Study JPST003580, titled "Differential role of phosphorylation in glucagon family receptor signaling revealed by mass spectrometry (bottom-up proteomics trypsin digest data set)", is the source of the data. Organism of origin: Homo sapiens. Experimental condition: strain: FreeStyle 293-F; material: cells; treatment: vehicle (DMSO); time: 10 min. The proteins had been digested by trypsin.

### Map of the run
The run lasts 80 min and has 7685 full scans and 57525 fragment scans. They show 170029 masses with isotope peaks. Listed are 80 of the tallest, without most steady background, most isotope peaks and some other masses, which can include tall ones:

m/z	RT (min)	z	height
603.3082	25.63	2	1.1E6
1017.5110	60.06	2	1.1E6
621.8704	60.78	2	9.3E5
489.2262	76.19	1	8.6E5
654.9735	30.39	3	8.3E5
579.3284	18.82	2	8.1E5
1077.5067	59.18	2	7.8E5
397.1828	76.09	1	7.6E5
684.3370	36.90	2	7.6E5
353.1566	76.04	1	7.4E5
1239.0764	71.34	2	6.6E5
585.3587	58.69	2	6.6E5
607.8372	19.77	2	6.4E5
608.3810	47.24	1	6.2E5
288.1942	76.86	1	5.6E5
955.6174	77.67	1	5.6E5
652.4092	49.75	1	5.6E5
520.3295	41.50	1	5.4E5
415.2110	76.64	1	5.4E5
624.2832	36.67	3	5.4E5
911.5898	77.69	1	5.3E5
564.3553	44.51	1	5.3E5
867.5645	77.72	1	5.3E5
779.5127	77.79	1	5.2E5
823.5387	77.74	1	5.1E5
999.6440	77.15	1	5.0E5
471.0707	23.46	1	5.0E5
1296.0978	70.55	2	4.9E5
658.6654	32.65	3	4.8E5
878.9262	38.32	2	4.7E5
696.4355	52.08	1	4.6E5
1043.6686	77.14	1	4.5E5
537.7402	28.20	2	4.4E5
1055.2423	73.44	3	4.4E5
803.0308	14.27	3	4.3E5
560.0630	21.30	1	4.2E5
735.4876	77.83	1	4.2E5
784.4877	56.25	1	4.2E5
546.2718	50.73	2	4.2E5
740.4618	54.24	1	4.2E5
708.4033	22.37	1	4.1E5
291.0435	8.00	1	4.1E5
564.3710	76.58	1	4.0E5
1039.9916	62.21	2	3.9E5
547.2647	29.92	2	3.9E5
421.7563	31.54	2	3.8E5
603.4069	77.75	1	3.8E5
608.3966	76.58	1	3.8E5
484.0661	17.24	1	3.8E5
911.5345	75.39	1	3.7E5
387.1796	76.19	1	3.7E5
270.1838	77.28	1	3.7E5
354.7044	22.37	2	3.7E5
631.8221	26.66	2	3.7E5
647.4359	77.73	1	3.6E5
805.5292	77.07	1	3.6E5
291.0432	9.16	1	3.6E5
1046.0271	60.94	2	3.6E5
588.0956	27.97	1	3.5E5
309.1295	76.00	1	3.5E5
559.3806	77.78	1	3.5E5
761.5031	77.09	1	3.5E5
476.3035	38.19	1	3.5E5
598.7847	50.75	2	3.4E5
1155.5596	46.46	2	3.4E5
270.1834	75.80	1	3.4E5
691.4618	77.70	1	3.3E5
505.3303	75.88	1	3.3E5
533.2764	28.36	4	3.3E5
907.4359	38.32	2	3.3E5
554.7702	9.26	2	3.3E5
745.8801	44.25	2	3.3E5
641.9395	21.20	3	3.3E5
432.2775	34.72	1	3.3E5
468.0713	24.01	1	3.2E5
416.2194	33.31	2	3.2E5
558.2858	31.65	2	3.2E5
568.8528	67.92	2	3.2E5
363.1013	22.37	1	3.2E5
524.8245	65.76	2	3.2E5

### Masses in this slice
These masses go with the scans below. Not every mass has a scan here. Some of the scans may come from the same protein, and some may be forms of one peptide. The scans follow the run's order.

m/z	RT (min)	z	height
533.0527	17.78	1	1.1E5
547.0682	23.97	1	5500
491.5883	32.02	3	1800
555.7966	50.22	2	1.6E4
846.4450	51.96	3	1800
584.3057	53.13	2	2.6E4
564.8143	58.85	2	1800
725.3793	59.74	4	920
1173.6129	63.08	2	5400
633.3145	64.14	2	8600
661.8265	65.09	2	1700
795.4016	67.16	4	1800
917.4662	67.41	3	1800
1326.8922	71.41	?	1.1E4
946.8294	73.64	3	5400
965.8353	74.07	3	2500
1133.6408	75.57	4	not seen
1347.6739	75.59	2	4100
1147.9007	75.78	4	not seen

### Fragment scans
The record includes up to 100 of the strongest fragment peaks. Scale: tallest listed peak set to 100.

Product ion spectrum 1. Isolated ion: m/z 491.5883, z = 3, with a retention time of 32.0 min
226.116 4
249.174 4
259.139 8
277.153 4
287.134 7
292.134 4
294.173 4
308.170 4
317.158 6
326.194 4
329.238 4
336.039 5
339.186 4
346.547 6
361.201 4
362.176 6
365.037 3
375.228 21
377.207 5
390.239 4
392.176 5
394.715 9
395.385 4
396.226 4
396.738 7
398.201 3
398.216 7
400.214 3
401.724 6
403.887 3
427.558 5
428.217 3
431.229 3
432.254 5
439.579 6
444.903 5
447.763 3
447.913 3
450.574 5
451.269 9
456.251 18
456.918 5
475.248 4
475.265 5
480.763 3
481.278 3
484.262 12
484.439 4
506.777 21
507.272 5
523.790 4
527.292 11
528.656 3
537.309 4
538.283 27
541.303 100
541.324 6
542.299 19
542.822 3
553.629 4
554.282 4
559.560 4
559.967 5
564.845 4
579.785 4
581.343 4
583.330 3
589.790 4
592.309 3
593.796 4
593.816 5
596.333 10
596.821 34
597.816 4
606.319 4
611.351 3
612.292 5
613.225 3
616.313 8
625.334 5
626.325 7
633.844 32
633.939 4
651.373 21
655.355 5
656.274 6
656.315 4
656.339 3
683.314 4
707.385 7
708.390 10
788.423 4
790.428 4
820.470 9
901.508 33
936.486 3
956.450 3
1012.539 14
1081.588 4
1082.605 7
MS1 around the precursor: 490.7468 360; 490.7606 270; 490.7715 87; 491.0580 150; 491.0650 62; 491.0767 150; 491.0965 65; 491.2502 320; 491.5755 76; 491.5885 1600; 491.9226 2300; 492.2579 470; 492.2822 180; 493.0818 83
First choice: TGQPM(cam)IHIYLDK (likely)
Source protein: RNA-binding protein EWS (EWSR1, Q01844), if the peptide is right
Marked peaks: y7 901.508, y4 538.283, y5 651.373, y3 375.228, y6^2+ 394.715, y7^2+ 451.269, a3 259.139, b3 287.134, y9^2+ 593.816, b10^2+ 606.319, y5^2+ 326.194, y6 788.423

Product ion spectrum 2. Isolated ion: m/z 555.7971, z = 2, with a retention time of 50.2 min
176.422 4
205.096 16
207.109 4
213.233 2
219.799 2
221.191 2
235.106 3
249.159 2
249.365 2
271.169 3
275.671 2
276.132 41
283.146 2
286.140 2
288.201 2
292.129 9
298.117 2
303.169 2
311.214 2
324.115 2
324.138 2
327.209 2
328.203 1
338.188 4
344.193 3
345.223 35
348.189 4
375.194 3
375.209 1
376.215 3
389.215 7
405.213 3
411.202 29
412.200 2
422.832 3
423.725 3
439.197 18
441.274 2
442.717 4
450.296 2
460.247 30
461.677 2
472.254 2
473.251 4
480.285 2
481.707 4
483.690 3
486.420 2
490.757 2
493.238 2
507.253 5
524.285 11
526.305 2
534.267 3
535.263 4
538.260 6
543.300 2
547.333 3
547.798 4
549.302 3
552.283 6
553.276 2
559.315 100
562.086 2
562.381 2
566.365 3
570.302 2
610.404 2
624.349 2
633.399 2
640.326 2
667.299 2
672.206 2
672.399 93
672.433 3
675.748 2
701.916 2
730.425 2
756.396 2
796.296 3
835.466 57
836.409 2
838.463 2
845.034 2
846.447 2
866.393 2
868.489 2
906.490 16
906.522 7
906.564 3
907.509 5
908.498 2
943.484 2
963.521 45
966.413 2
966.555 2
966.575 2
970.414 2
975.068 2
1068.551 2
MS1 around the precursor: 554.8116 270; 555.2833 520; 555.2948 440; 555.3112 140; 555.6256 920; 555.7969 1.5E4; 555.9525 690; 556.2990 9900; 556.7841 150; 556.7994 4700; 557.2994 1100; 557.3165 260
First choice: FGAYIVDGLR (confident)
Source protein: Acetyl-CoA carboxylase 1 (ACACA, Q13085) (or a close relative)
Marked peaks: y5 559.315, y6 672.399, y7 835.466, y9 963.521, b3 276.132, y3 345.223, y4 460.247, a4 411.202, b4 439.197, b2 205.096, y8 906.490, a5 524.285, internal-GAY 292.129, b5 552.283, internal-AYI 348.189, internal-AY-28 207.109, internal-GAYI 405.213, internal-AY 235.106, b5-18 534.267, internal-DGL 286.140, y2 288.201, y3-18 327.209

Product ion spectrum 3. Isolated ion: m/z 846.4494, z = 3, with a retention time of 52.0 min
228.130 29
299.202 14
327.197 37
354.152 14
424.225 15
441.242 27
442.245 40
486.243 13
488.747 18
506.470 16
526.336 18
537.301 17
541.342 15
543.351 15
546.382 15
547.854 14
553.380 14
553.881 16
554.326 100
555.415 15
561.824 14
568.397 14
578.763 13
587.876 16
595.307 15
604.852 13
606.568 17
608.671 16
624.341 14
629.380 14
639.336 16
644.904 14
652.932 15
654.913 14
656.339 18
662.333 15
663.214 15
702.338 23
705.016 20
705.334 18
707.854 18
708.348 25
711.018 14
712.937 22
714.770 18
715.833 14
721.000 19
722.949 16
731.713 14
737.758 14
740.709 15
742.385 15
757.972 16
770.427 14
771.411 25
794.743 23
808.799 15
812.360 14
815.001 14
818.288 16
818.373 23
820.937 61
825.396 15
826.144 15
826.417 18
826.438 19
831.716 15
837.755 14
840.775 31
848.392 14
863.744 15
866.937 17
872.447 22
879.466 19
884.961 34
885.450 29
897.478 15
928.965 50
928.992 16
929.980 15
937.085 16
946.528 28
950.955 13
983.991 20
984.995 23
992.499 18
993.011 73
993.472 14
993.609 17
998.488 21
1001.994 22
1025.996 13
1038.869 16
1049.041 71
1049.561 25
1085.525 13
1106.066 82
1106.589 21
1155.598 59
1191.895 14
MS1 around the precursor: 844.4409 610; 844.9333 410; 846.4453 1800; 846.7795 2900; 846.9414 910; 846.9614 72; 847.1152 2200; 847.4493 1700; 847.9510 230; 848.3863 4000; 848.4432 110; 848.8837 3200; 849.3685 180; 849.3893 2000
First choice: (cam)-GLVNLQSGAPKPEENPSLNIQFK (likely)
Source protein: AP-3 complex subunit mu-1 (AP3M1, Q9Y2T2), if the peptide is right
Marked peaks: b5 554.326, y20^2+ 1106.066, b19-18^2+ 993.011, y19^2+ 1049.041, y14^2+ 820.937, y21^2+ 1155.598, b3 327.197, y16^2+ 884.961, precursor-17^3+ 840.775, b2 228.130, y8 946.528, b4 441.242, b20-18^2+ 1049.561, y12^2+ 708.348, b19^2+ 1001.994, y18-17^2+ 983.991, b9-18 879.466, b8 826.438, y18^2+ 992.499, b5-17 537.301, y10^2+ 595.307, b9 897.478, b4-17 424.225, b11^2+ 561.824, a3 299.202, b19-17^2+ 993.472

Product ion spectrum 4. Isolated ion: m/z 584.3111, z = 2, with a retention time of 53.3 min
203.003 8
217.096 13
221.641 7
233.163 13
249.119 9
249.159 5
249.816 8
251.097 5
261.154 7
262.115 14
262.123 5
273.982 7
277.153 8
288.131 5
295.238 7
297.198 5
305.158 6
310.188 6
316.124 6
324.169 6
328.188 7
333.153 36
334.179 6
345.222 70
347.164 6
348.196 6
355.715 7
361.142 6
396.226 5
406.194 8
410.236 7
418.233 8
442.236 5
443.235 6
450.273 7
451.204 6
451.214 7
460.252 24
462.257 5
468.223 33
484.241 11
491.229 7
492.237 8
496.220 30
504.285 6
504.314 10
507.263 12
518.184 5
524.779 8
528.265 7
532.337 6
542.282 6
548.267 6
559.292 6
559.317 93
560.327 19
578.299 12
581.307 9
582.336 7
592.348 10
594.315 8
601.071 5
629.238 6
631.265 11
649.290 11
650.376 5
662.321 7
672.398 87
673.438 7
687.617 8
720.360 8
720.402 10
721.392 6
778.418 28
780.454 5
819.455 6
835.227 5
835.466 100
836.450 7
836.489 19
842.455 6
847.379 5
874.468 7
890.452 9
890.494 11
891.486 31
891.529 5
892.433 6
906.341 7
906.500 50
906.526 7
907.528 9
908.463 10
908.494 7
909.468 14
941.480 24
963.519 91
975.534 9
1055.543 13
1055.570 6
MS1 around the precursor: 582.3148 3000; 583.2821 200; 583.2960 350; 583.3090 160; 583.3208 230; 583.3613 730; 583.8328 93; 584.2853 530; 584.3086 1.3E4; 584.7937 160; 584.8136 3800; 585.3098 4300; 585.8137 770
Against scan 2, the neutral mass is about 57.03 Da heavier. The peaks in common include scan 2's y3, y4, y5, y6, y7, y8 and y9. Moved by the same mass: scan 2's b3 to 333.153, b4 to 496.220.
First choice: (cam)-FGAYIVDGLR (probable)
Source protein: Acetyl-CoA carboxylase 1 (ACACA, Q13085) (or a close relative)
Marked peaks: y7 835.466, y5 559.317, y9 963.519, y6 672.398, y3 345.222, y8 906.500, b3 333.153, a4 468.223, b4 496.220, y4 460.252, b2 262.115, y7^2+ 418.233, internal-YI 277.153, y6-17^2+ 328.188, a3 305.158, y5-17 542.282, internal-YI-28 249.159, y4-18 442.236

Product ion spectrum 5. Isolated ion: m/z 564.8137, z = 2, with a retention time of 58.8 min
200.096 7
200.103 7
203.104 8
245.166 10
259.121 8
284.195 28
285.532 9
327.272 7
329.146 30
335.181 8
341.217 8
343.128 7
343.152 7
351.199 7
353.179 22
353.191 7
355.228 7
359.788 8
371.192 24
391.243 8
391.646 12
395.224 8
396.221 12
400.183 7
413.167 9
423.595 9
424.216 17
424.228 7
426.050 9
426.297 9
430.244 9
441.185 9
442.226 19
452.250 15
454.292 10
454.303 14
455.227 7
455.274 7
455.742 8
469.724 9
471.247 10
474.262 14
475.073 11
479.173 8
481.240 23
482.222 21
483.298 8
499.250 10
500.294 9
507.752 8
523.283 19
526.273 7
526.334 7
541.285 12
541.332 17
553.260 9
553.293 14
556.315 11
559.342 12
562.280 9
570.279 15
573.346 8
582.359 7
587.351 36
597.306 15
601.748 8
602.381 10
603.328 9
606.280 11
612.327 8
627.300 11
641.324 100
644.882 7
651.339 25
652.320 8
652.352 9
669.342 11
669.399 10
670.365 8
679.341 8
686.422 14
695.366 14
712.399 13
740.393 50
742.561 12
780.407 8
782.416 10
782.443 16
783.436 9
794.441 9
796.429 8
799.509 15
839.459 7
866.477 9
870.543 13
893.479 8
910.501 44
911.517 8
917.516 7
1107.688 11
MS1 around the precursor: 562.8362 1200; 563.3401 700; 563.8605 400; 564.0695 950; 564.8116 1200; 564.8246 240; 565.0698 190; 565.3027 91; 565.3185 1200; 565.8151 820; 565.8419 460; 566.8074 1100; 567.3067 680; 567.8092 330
First choice: AQELQAVLGLS (confident)
Source protein: Importin-4 (IPO4, Q8TEX9)
Marked peaks: b6 641.324, b7 740.393, b9 910.501, b3 329.146, internal-AVL 284.195, internal-QEL 371.192, internal-QEL-18 353.179, b4 442.226, b4-18 424.216, y6-18 541.332, b5 570.279, a7 712.399, y6 559.342, internal-QELQ 499.250, y7-18 669.399, b5-17 553.260, b9-17 893.479, y9-18 911.517, y7-17 670.365, internal-AVLG 341.217, b2 200.103

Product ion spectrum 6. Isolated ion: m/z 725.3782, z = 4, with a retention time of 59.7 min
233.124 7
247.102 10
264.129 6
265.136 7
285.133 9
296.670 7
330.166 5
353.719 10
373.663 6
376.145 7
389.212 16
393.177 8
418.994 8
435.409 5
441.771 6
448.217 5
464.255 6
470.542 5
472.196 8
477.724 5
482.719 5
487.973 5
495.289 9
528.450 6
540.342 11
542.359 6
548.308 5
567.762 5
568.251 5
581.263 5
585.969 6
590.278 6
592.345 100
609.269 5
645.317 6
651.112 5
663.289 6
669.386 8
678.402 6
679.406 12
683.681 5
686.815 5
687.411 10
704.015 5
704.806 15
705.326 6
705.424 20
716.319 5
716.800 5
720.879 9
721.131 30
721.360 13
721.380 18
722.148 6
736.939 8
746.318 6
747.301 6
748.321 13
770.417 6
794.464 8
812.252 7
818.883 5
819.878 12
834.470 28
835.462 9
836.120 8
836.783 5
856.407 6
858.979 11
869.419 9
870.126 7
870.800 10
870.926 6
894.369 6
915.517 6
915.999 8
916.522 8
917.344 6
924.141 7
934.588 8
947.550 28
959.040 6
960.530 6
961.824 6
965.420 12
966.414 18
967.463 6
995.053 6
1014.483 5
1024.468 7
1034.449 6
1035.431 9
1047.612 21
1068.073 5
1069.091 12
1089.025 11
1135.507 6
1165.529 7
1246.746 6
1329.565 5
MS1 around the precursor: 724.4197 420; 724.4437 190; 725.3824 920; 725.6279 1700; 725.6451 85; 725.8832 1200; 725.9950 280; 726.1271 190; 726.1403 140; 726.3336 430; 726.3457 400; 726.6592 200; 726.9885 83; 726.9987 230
First choice: QYTSFHFASLEDVQAKVLEIPYKGK (confident)
Source protein: Serpin B3 (SERPINB3, P29508)
Marked peaks: y5 592.345, precursor-17^4+ 721.131, y8 947.550, y7 834.470, y6 705.424, precursor-17^4+ isotope 721.380, b12-18^2+ 704.806, b8-17 965.420, b19-17^2+ 1089.025, y15^2+ 858.979, y12^2+ 687.411, y4 495.289, precursor-18^4+ 720.879, internal-FH 285.133, y13^2+ 736.939, y22^3+ 836.120, y14^2+ 794.464, b3 393.177, y24^3+ 924.141, b3-17 376.145, b10-17 1165.529, b7-17 894.369, y17^2+ 959.040, y12-18^2+ 678.402, b6-18^2+ 373.663, b17-18^2+ 967.463, y16^2+ 915.517, a2 264.129, b6-17 747.301, b6-18 746.318, b14-17^2+ 818.883, internal-SLE 330.166, b5-18 609.269, b8-18^2+ 482.719, y19^2+ 1068.073

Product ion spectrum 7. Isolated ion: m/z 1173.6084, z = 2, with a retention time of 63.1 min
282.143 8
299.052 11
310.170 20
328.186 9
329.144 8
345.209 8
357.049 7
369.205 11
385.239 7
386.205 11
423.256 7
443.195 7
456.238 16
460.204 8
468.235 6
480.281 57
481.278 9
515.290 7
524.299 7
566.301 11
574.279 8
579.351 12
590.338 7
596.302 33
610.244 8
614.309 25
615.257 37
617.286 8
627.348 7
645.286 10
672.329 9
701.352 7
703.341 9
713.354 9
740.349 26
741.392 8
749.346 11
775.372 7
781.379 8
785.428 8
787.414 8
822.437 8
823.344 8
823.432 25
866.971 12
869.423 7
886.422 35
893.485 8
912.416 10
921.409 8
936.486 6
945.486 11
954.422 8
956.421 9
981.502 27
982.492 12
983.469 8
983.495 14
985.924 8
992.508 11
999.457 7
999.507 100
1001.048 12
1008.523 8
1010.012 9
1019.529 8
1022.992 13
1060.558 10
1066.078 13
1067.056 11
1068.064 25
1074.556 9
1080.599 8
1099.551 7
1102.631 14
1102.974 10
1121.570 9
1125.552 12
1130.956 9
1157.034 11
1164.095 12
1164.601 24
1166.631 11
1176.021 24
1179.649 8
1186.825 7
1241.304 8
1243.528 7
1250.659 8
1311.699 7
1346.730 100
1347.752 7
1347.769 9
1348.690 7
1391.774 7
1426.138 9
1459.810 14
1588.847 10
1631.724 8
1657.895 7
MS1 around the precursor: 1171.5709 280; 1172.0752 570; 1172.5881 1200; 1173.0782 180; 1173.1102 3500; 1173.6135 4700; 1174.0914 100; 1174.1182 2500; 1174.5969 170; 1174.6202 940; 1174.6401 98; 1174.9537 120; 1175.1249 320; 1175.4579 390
First choice: DVLQSASGQLPATAALNEVGIYK as its M+1 isotope (probable)
Source protein: RAD50-interacting protein 1 (RINT1, Q6NUQ1)
Marked peaks: b10 999.507, y13 1346.730, y4 480.281, b9 886.422, b6-18 596.302, b10-18 981.502, b8-18 740.349, b6 614.309, precursor-17^2+ 1164.601, b4 456.238, y14 1459.810, b10-17 isotope 983.495, y21^2+ 1066.078, precursor-18^2+ 1164.095, y5 579.351, b10-17 982.492, internal-SGQL 386.205, y19^2+ 945.486, y10-17 1060.558, b3 328.186, y15-18^2+ 785.428, y7 822.437, y18-17^2+ 893.485, b13-18 1250.659, y3 423.256, b7 701.352, y19-18^2+ 936.486

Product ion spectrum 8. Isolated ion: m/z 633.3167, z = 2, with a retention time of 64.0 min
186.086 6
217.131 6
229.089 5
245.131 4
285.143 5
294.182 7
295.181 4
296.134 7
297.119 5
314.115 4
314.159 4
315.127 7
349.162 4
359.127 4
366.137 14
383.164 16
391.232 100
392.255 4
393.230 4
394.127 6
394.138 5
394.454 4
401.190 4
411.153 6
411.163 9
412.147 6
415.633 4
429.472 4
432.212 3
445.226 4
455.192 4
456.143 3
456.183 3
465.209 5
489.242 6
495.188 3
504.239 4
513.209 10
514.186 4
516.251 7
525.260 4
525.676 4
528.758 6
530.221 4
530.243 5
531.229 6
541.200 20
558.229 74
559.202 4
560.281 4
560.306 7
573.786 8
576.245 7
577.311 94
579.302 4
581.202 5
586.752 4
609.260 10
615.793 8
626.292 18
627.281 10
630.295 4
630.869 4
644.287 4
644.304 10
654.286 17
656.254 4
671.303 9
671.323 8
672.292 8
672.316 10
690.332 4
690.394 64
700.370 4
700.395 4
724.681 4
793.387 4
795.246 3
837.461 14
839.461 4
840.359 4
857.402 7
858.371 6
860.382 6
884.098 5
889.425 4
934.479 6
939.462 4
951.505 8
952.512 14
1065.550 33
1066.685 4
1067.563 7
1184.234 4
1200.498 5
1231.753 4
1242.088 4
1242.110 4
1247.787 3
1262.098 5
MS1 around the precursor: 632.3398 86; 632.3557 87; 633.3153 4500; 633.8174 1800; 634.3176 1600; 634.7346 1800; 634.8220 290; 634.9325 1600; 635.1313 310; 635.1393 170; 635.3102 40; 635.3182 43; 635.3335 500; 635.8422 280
First choice: EANNFLWPFK (confident)
Source protein: Large ribosomal subunit protein uL30 (RPL7, P18124)
Marked peaks: y3 391.232, y4 577.311, b5-18 558.229, y5 690.394, y8 1065.550, y6 837.461, b4-18 411.163, b6-17 672.292, y7 951.505, b5 576.245, b3 315.127, y2 294.182, b7-17 858.371, internal-AN 186.086, b4-17 412.147, y7-17 934.479, internal-NNFL 489.242, b3-18 297.119, y4-17 560.281

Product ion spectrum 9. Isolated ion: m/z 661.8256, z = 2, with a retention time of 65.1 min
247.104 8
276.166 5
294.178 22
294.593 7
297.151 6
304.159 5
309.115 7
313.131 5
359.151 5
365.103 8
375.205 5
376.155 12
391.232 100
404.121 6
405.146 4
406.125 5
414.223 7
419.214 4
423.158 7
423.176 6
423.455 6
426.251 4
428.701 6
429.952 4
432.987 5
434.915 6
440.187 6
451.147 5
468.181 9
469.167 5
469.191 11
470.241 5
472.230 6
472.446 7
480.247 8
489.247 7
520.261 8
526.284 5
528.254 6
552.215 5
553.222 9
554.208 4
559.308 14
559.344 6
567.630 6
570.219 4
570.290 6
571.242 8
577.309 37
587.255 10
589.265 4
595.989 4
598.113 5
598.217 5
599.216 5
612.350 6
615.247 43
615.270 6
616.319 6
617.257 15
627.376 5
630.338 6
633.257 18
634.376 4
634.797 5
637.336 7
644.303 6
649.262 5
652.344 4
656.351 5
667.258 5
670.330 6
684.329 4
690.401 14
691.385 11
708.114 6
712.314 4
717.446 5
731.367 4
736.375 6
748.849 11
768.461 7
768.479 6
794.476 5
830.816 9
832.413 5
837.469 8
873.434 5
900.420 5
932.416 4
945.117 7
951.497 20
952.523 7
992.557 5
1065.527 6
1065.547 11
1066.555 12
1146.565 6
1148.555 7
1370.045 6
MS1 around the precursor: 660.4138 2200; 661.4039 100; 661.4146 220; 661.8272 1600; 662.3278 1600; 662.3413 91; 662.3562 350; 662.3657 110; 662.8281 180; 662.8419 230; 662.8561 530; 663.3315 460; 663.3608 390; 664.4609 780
Compared with scan 8, this peptide measures about 57.02 Da heavier. Shared peaks include scan 8's y2, y3, y4, y5, y6, y7 and y8. Moved by the same mass: that scan's b5 to 633.257.
First choice: (cam)-EANNFLWPFK (likely)
Source protein: Large ribosomal subunit protein uL30 (RPL7, P18124), if the peptide is right
Marked peaks: y3 391.232, b5-18 615.247, y4 577.309, y2 294.178, y7 951.497, b5 633.257, y5 690.401, y8 isotope 1066.555, y8 1065.547, b4-18 468.181, y6 837.469, y2-18 276.166, b4-17 469.167, b7 932.416

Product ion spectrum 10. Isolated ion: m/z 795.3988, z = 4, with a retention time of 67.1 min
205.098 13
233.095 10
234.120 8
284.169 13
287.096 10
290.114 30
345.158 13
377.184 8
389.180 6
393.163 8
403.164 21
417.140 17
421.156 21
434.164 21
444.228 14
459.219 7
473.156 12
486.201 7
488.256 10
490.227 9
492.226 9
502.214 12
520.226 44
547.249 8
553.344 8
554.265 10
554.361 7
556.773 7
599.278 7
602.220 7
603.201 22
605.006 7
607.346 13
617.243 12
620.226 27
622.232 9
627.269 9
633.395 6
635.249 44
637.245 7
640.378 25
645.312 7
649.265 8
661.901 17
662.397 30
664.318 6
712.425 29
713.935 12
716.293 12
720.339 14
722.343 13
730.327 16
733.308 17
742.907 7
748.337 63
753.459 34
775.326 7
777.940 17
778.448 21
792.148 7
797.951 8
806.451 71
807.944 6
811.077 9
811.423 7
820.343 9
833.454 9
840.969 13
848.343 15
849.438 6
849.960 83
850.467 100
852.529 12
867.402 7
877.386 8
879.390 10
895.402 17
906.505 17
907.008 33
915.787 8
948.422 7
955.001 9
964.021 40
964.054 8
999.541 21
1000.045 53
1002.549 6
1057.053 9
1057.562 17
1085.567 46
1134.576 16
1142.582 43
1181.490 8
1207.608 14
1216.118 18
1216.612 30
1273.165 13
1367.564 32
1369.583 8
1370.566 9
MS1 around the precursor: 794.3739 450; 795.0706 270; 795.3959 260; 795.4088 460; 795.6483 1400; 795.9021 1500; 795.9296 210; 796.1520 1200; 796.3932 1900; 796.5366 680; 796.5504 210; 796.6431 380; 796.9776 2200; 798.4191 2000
First choice: TMGMVDIFNGDADLSGMTGSRGLVLSGVLHK (confident)
Source protein: Serpin B3 (SERPINB3, P29508)
Marked peaks: y17^2+ isotope 850.467, y17^2+ 849.960, y16^2+ 806.451, b7 748.337, y22^2+ 1085.567, b6 635.249, b5 520.226, y23^2+ 1142.582, y19^2+ 964.021, y7 753.459, y18^2+ isotope 907.008, b13 1367.564, b3 290.114, y24^2+ isotope 1216.612, y14^2+ 712.425, y6 640.378, internal-FNGD 434.164, b4 421.156, internal-GMVD 403.164, y15^2+ isotope 778.448, y20^2+ 999.541, y24^2+ 1216.118, y18^2+ 906.505, y21^2+ isotope 1057.562, y15^2+ 777.940, y13^2+ 661.901, b8 895.402, b7-18 730.327, y24-17^2+ 1207.608, a7 720.339, a2 205.098, y2 284.169, y17-18^2+ 840.969, b5-18 502.214, b6-18 617.243, y8 852.529, internal-NGD 287.096, b2 233.095, y19-18^2+ 955.001, internal-DIFN 490.227, y24^3+ 811.077, a5 492.226, y21^2+ 1057.053, b8-18 877.386, a4 393.163, y16-17^2+ 797.951, y5 553.344, b11 1181.490, a8 867.402, y12^2+ 633.395

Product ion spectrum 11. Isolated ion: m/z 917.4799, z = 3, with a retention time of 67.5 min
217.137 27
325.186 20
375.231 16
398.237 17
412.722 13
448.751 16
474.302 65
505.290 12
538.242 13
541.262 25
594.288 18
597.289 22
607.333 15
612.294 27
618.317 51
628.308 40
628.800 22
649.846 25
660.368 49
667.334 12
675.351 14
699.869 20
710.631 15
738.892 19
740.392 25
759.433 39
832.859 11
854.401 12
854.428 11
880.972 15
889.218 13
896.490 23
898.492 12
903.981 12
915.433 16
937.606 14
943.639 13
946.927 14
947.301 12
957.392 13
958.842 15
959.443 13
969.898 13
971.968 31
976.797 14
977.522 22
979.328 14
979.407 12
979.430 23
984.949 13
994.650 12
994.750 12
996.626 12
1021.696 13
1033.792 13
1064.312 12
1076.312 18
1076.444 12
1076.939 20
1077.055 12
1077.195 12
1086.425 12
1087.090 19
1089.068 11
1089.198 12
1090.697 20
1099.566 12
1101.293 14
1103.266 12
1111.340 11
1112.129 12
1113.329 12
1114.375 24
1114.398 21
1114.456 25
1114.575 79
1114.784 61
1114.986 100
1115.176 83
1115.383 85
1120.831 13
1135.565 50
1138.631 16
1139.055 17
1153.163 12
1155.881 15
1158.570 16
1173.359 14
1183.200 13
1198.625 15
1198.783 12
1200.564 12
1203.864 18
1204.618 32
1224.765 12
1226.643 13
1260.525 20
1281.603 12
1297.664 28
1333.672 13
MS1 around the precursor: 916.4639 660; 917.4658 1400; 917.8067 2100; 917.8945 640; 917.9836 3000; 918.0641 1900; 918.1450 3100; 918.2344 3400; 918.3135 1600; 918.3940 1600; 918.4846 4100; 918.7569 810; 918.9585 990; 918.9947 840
First choice: (cam)-VQAERPDTMLGVVC(cam)GALHVADVSLR (possible)
Source protein: Acetyl-CoA carboxylase 1 (ACACA, Q13085), if the peptide is right
Marked peaks: y4 474.302, y6 660.368, b11^2+ 628.308, y7 759.433, y12 1297.664, y8 896.490, b21^2+ 1139.055, y8^2+ 448.751, y3 375.231, y9^2+ 505.290

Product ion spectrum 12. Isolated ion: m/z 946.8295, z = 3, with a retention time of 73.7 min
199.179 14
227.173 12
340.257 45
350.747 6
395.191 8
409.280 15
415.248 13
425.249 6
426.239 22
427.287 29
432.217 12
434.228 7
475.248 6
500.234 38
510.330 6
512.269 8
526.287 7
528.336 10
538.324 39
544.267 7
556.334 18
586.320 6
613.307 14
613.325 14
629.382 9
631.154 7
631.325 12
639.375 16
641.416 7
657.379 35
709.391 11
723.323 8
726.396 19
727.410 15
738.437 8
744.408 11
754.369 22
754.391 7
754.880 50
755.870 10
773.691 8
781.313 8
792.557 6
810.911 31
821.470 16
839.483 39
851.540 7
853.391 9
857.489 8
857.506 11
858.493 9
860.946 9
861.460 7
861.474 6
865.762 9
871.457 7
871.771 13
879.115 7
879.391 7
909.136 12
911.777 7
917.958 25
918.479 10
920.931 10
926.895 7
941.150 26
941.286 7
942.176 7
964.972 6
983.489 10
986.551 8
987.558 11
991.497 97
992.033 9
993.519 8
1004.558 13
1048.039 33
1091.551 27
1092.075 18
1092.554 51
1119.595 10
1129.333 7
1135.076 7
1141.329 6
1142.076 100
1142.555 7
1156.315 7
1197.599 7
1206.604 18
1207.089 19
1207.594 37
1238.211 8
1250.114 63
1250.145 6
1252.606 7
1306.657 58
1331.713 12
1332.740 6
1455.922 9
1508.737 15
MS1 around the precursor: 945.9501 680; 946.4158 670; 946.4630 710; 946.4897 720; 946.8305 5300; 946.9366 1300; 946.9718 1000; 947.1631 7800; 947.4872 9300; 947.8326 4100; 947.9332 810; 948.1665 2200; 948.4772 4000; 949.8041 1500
First choice: LILSETSIFDVLPNFFYHSNQVVR (probable)
Source protein: Acetyl-CoA carboxylase 1 (ACACA, Q13085)
Marked peaks: y19^2+ 1142.076, y16^2+ 991.497, y21^2+ 1250.114, y22^2+ 1306.657, b3 340.257, b8-18 839.483, b5-18 538.324, b6 657.379, y17^2+ 1048.039, y13^2+ 810.911, b4 427.287, y18^2+ 1091.551, precursor-17^3+ 941.150, y15^2+ 917.958, y12^2+ 754.369, b7-18 726.396, b5 556.334, y20^2+ 1206.604, b6-18 639.375, b4-18 409.280, a2 199.179, b9 1004.558, y23^3+ 909.136, b2 227.173, b8 857.506, b7 744.408, a5 528.336, b10 1119.595, a6 629.382, b9-18 986.551, y20-18^2+ 1197.599

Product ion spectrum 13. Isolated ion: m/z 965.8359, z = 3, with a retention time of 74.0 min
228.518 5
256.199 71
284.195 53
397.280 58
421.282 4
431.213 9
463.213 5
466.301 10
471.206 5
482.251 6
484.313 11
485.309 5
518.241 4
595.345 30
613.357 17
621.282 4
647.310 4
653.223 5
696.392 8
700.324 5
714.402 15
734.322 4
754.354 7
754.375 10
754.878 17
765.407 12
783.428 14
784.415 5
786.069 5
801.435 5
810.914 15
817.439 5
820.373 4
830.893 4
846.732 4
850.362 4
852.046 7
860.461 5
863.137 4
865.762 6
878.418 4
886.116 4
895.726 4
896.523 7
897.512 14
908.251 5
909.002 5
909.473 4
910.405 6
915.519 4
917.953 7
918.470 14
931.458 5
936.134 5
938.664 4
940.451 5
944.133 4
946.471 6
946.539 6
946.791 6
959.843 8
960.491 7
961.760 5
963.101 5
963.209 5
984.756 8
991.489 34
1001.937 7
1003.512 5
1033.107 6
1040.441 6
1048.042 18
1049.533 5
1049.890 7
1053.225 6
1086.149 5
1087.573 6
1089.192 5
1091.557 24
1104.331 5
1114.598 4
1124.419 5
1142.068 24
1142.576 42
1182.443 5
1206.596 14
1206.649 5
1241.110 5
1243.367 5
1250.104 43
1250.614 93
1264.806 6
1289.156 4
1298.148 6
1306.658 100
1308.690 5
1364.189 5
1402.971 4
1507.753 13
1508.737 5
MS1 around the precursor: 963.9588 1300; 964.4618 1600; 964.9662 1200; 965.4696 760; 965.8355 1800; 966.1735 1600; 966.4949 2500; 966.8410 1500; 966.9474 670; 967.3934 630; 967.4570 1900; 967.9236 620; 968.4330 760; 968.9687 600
First choice: (cam)-LILSETSIFDVLPNFFYHSNQVVR (possible)
Source protein: Acetyl-CoA carboxylase 1 (ACACA, Q13085), if the peptide is right
Marked peaks: y22^2+ 1306.658, y21^2+ isotope 1250.614, a2 256.199, b3 397.280, b2 284.195, y21^2+ 1250.104, y19^2+ isotope 1142.576, y16^2+ 991.489, b5-18 595.345, y19^2+ 1142.068, y18^2+ 1091.557, y17^2+ 1048.042, b5 613.357, y12^2+ isotope 754.878, b6 714.402, y13^2+ 810.914, y20^2+ 1206.596, b7-18 783.428, y12 1507.753, b4 484.313, y12^2+ 754.375, b4-18 466.301, internal-LSET 431.213, precursor-18^3+ 959.843, b6-18 696.392, y15^2+ 917.953, b8-18 896.523, y22-17^2+ 1298.148, b7 801.435, y14^2+ 860.461, y21-18^2+ 1241.110

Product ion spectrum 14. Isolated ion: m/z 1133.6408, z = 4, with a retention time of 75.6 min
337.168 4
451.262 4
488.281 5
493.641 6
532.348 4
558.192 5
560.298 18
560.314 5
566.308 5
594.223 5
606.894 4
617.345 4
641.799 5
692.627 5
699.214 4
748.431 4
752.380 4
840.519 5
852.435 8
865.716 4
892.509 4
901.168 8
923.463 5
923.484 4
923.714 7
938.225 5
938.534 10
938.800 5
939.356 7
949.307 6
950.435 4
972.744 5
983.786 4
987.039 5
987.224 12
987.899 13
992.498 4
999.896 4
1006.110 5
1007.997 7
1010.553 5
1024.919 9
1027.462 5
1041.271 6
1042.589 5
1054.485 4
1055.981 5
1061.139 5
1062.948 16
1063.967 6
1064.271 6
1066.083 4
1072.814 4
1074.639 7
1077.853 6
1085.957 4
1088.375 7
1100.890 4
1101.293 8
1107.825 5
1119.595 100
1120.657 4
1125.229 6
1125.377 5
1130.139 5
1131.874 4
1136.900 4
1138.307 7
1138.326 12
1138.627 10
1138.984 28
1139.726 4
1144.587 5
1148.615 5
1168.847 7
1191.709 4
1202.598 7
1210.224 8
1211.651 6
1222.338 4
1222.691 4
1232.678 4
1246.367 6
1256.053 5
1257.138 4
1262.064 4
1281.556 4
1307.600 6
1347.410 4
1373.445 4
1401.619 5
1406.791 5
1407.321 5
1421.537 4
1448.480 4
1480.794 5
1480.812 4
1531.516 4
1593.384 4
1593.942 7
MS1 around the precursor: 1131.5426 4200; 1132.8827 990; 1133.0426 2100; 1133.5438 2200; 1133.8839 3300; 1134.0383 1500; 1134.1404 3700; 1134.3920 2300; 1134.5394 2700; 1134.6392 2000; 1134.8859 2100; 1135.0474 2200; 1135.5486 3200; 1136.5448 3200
First choice: WVIPELIGHTIVTVLLLMSLHWFIFLLNLPVATWNIYR (possible)
Source protein: Protein cornichon homolog 4 (CNIH4, Q9P003), if the peptide is right
Marked peaks: y9 1119.595, y9^2+ 560.298, b25^3+ 987.224, b29^3+ 1138.326, b26^3+ 1024.919, y6 852.435, y7 923.463, b24^2+ 1406.791, internal-FLLN 488.281, y10 1232.678, y3 451.262

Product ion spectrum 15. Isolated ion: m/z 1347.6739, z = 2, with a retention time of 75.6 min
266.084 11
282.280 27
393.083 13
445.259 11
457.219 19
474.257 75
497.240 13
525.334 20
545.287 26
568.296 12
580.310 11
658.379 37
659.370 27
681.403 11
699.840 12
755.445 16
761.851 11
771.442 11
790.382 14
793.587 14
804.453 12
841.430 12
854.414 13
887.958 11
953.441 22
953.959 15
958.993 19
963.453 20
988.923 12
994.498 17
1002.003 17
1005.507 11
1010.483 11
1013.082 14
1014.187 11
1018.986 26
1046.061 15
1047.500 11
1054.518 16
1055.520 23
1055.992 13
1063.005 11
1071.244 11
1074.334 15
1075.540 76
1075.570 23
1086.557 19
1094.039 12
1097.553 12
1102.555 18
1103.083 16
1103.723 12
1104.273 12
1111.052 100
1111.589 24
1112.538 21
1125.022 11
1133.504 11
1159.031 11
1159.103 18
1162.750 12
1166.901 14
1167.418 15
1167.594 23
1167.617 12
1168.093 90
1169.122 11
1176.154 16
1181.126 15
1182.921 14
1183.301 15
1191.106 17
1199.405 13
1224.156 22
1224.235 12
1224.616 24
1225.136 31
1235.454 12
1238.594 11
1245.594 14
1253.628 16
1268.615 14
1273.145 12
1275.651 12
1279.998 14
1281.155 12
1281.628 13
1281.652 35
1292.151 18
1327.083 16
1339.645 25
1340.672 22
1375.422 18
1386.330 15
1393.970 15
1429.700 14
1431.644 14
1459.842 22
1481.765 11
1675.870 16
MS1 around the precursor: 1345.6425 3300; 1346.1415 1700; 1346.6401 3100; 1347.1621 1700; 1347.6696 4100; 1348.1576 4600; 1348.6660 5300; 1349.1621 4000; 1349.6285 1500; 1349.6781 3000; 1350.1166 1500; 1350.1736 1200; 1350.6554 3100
First choice: LGFHLLC(cam)FFMYLYSMILALIND (probable)
Source protein: Protein cornichon homolog 4 (CNIH4, Q9P003)
Marked peaks: b18^2+ 1111.052, b17^2+ 1075.540, y4 474.257, y6 658.379, b21^2+ isotope 1281.652, b16^2+ 1018.986, y5 545.287, b19^2+ 1167.594, b20^2+ 1224.156, b15-18^2+ 953.441, y20-18^2+ 1253.628, b11 1429.700, b21^2+ 1281.155, b7 841.430, b6 681.403

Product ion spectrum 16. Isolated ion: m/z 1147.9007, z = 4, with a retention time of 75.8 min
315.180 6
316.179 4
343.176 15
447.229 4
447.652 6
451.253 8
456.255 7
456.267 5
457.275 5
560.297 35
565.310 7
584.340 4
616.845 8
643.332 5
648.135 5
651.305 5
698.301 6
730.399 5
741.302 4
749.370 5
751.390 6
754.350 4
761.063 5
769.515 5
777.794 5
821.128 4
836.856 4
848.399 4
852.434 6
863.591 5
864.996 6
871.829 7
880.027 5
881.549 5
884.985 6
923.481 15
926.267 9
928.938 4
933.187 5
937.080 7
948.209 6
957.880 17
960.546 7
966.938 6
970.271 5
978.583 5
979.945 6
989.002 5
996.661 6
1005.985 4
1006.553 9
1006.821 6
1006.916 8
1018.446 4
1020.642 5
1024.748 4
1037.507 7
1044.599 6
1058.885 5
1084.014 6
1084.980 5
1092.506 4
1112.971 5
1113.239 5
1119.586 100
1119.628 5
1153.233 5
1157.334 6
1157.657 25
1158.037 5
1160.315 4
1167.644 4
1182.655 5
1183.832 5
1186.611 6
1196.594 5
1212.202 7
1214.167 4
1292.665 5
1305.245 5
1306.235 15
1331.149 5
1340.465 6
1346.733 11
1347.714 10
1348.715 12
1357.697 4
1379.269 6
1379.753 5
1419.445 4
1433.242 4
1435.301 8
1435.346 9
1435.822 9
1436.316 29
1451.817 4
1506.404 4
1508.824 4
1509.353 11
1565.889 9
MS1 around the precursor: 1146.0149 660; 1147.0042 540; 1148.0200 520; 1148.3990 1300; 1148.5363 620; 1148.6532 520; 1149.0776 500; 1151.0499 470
First choice: (cam)-WVIPELIGHTIVTVLLLMSLHWFIFLLNLPVATWNIYR (possible)
Source protein: Protein cornichon homolog 4 (CNIH4, Q9P003), if the peptide is right
Marked peaks: y9 1119.586, y9^2+ 560.297, y7 923.481, b2 343.176, y11 1346.733, b24^2+ 1435.301, y10^2+ 616.845, b21^2+ 1212.202, y4 565.310, b3 456.255, b29^3+ 1157.334, y5 751.390, a2 315.180, y6 852.434, b15^2+ 864.996, b22^2+ 1305.245, b28^3+ 1119.628, y12^2+ 730.399, b25^2+ 1508.824

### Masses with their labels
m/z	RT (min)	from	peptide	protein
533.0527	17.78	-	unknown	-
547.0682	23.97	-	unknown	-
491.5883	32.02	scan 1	TGQPM(cam)IHIYLDK (uncertain)	EWSR1, if the peptide is right
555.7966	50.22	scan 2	FGAYIVDGLR	ACACA (or a close relative)
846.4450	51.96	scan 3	(cam)-GLVNLQSGAPKPEENPSLNIQFK (uncertain)	AP3M1, if the peptide is right
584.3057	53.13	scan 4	(cam)-FGAYIVDGLR	ACACA (or a close relative)
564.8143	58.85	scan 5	AQELQAVLGLS	IPO4
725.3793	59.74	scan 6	QYTSFHFASLEDVQAKVLEIPYKGK	SERPINB3
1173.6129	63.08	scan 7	DVLQSASGQLPATAALNEVGIYK as its M+1 isotope	RINT1
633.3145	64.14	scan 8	EANNFLWPFK	RPL7
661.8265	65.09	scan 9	(cam)-EANNFLWPFK (uncertain)	RPL7, if the peptide is right
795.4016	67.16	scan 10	TMGMVDIFNGDADLSGMTGSRGLVLSGVLHK	SERPINB3
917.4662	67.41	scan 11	(cam)-VQAERPDTMLGVVC(cam)GALHVADVSLR (only a guess)	ACACA, if the peptide is right
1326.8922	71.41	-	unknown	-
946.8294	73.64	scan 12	LILSETSIFDVLPNFFYHSNQVVR	ACACA
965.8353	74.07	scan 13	(cam)-LILSETSIFDVLPNFFYHSNQVVR (only a guess)	ACACA, if the peptide is right
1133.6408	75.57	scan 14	WVIPELIGHTIVTVLLLMSLHWFIFLLNLPVATWNIYR (uncertain)	CNIH4, if the peptide is right
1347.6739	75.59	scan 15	LGFHLLC(cam)FFMYLYSMILALIND	CNIH4
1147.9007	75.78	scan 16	(cam)-WVIPELIGHTIVTVLLLMSLHWFIFLLNLPVATWNIYR (only a guess)	CNIH4, if the peptide is right

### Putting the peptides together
- Scans 2, 4 and 12: 2 peptides of Acetyl-CoA carboxylase 1 (ACACA, Q13085). These scans cover residues 1123-1146 and 2063-2072 of its 2346 residues. 1 of the peptides could also come from a close relative. Scans 11 and 13 may belong here too.
- Scans 6 and 10: 2 peptides of Serpin B3 (SERPINB3, P29508). These scans cover residues 215-239 and 301-331 of its 390 residues.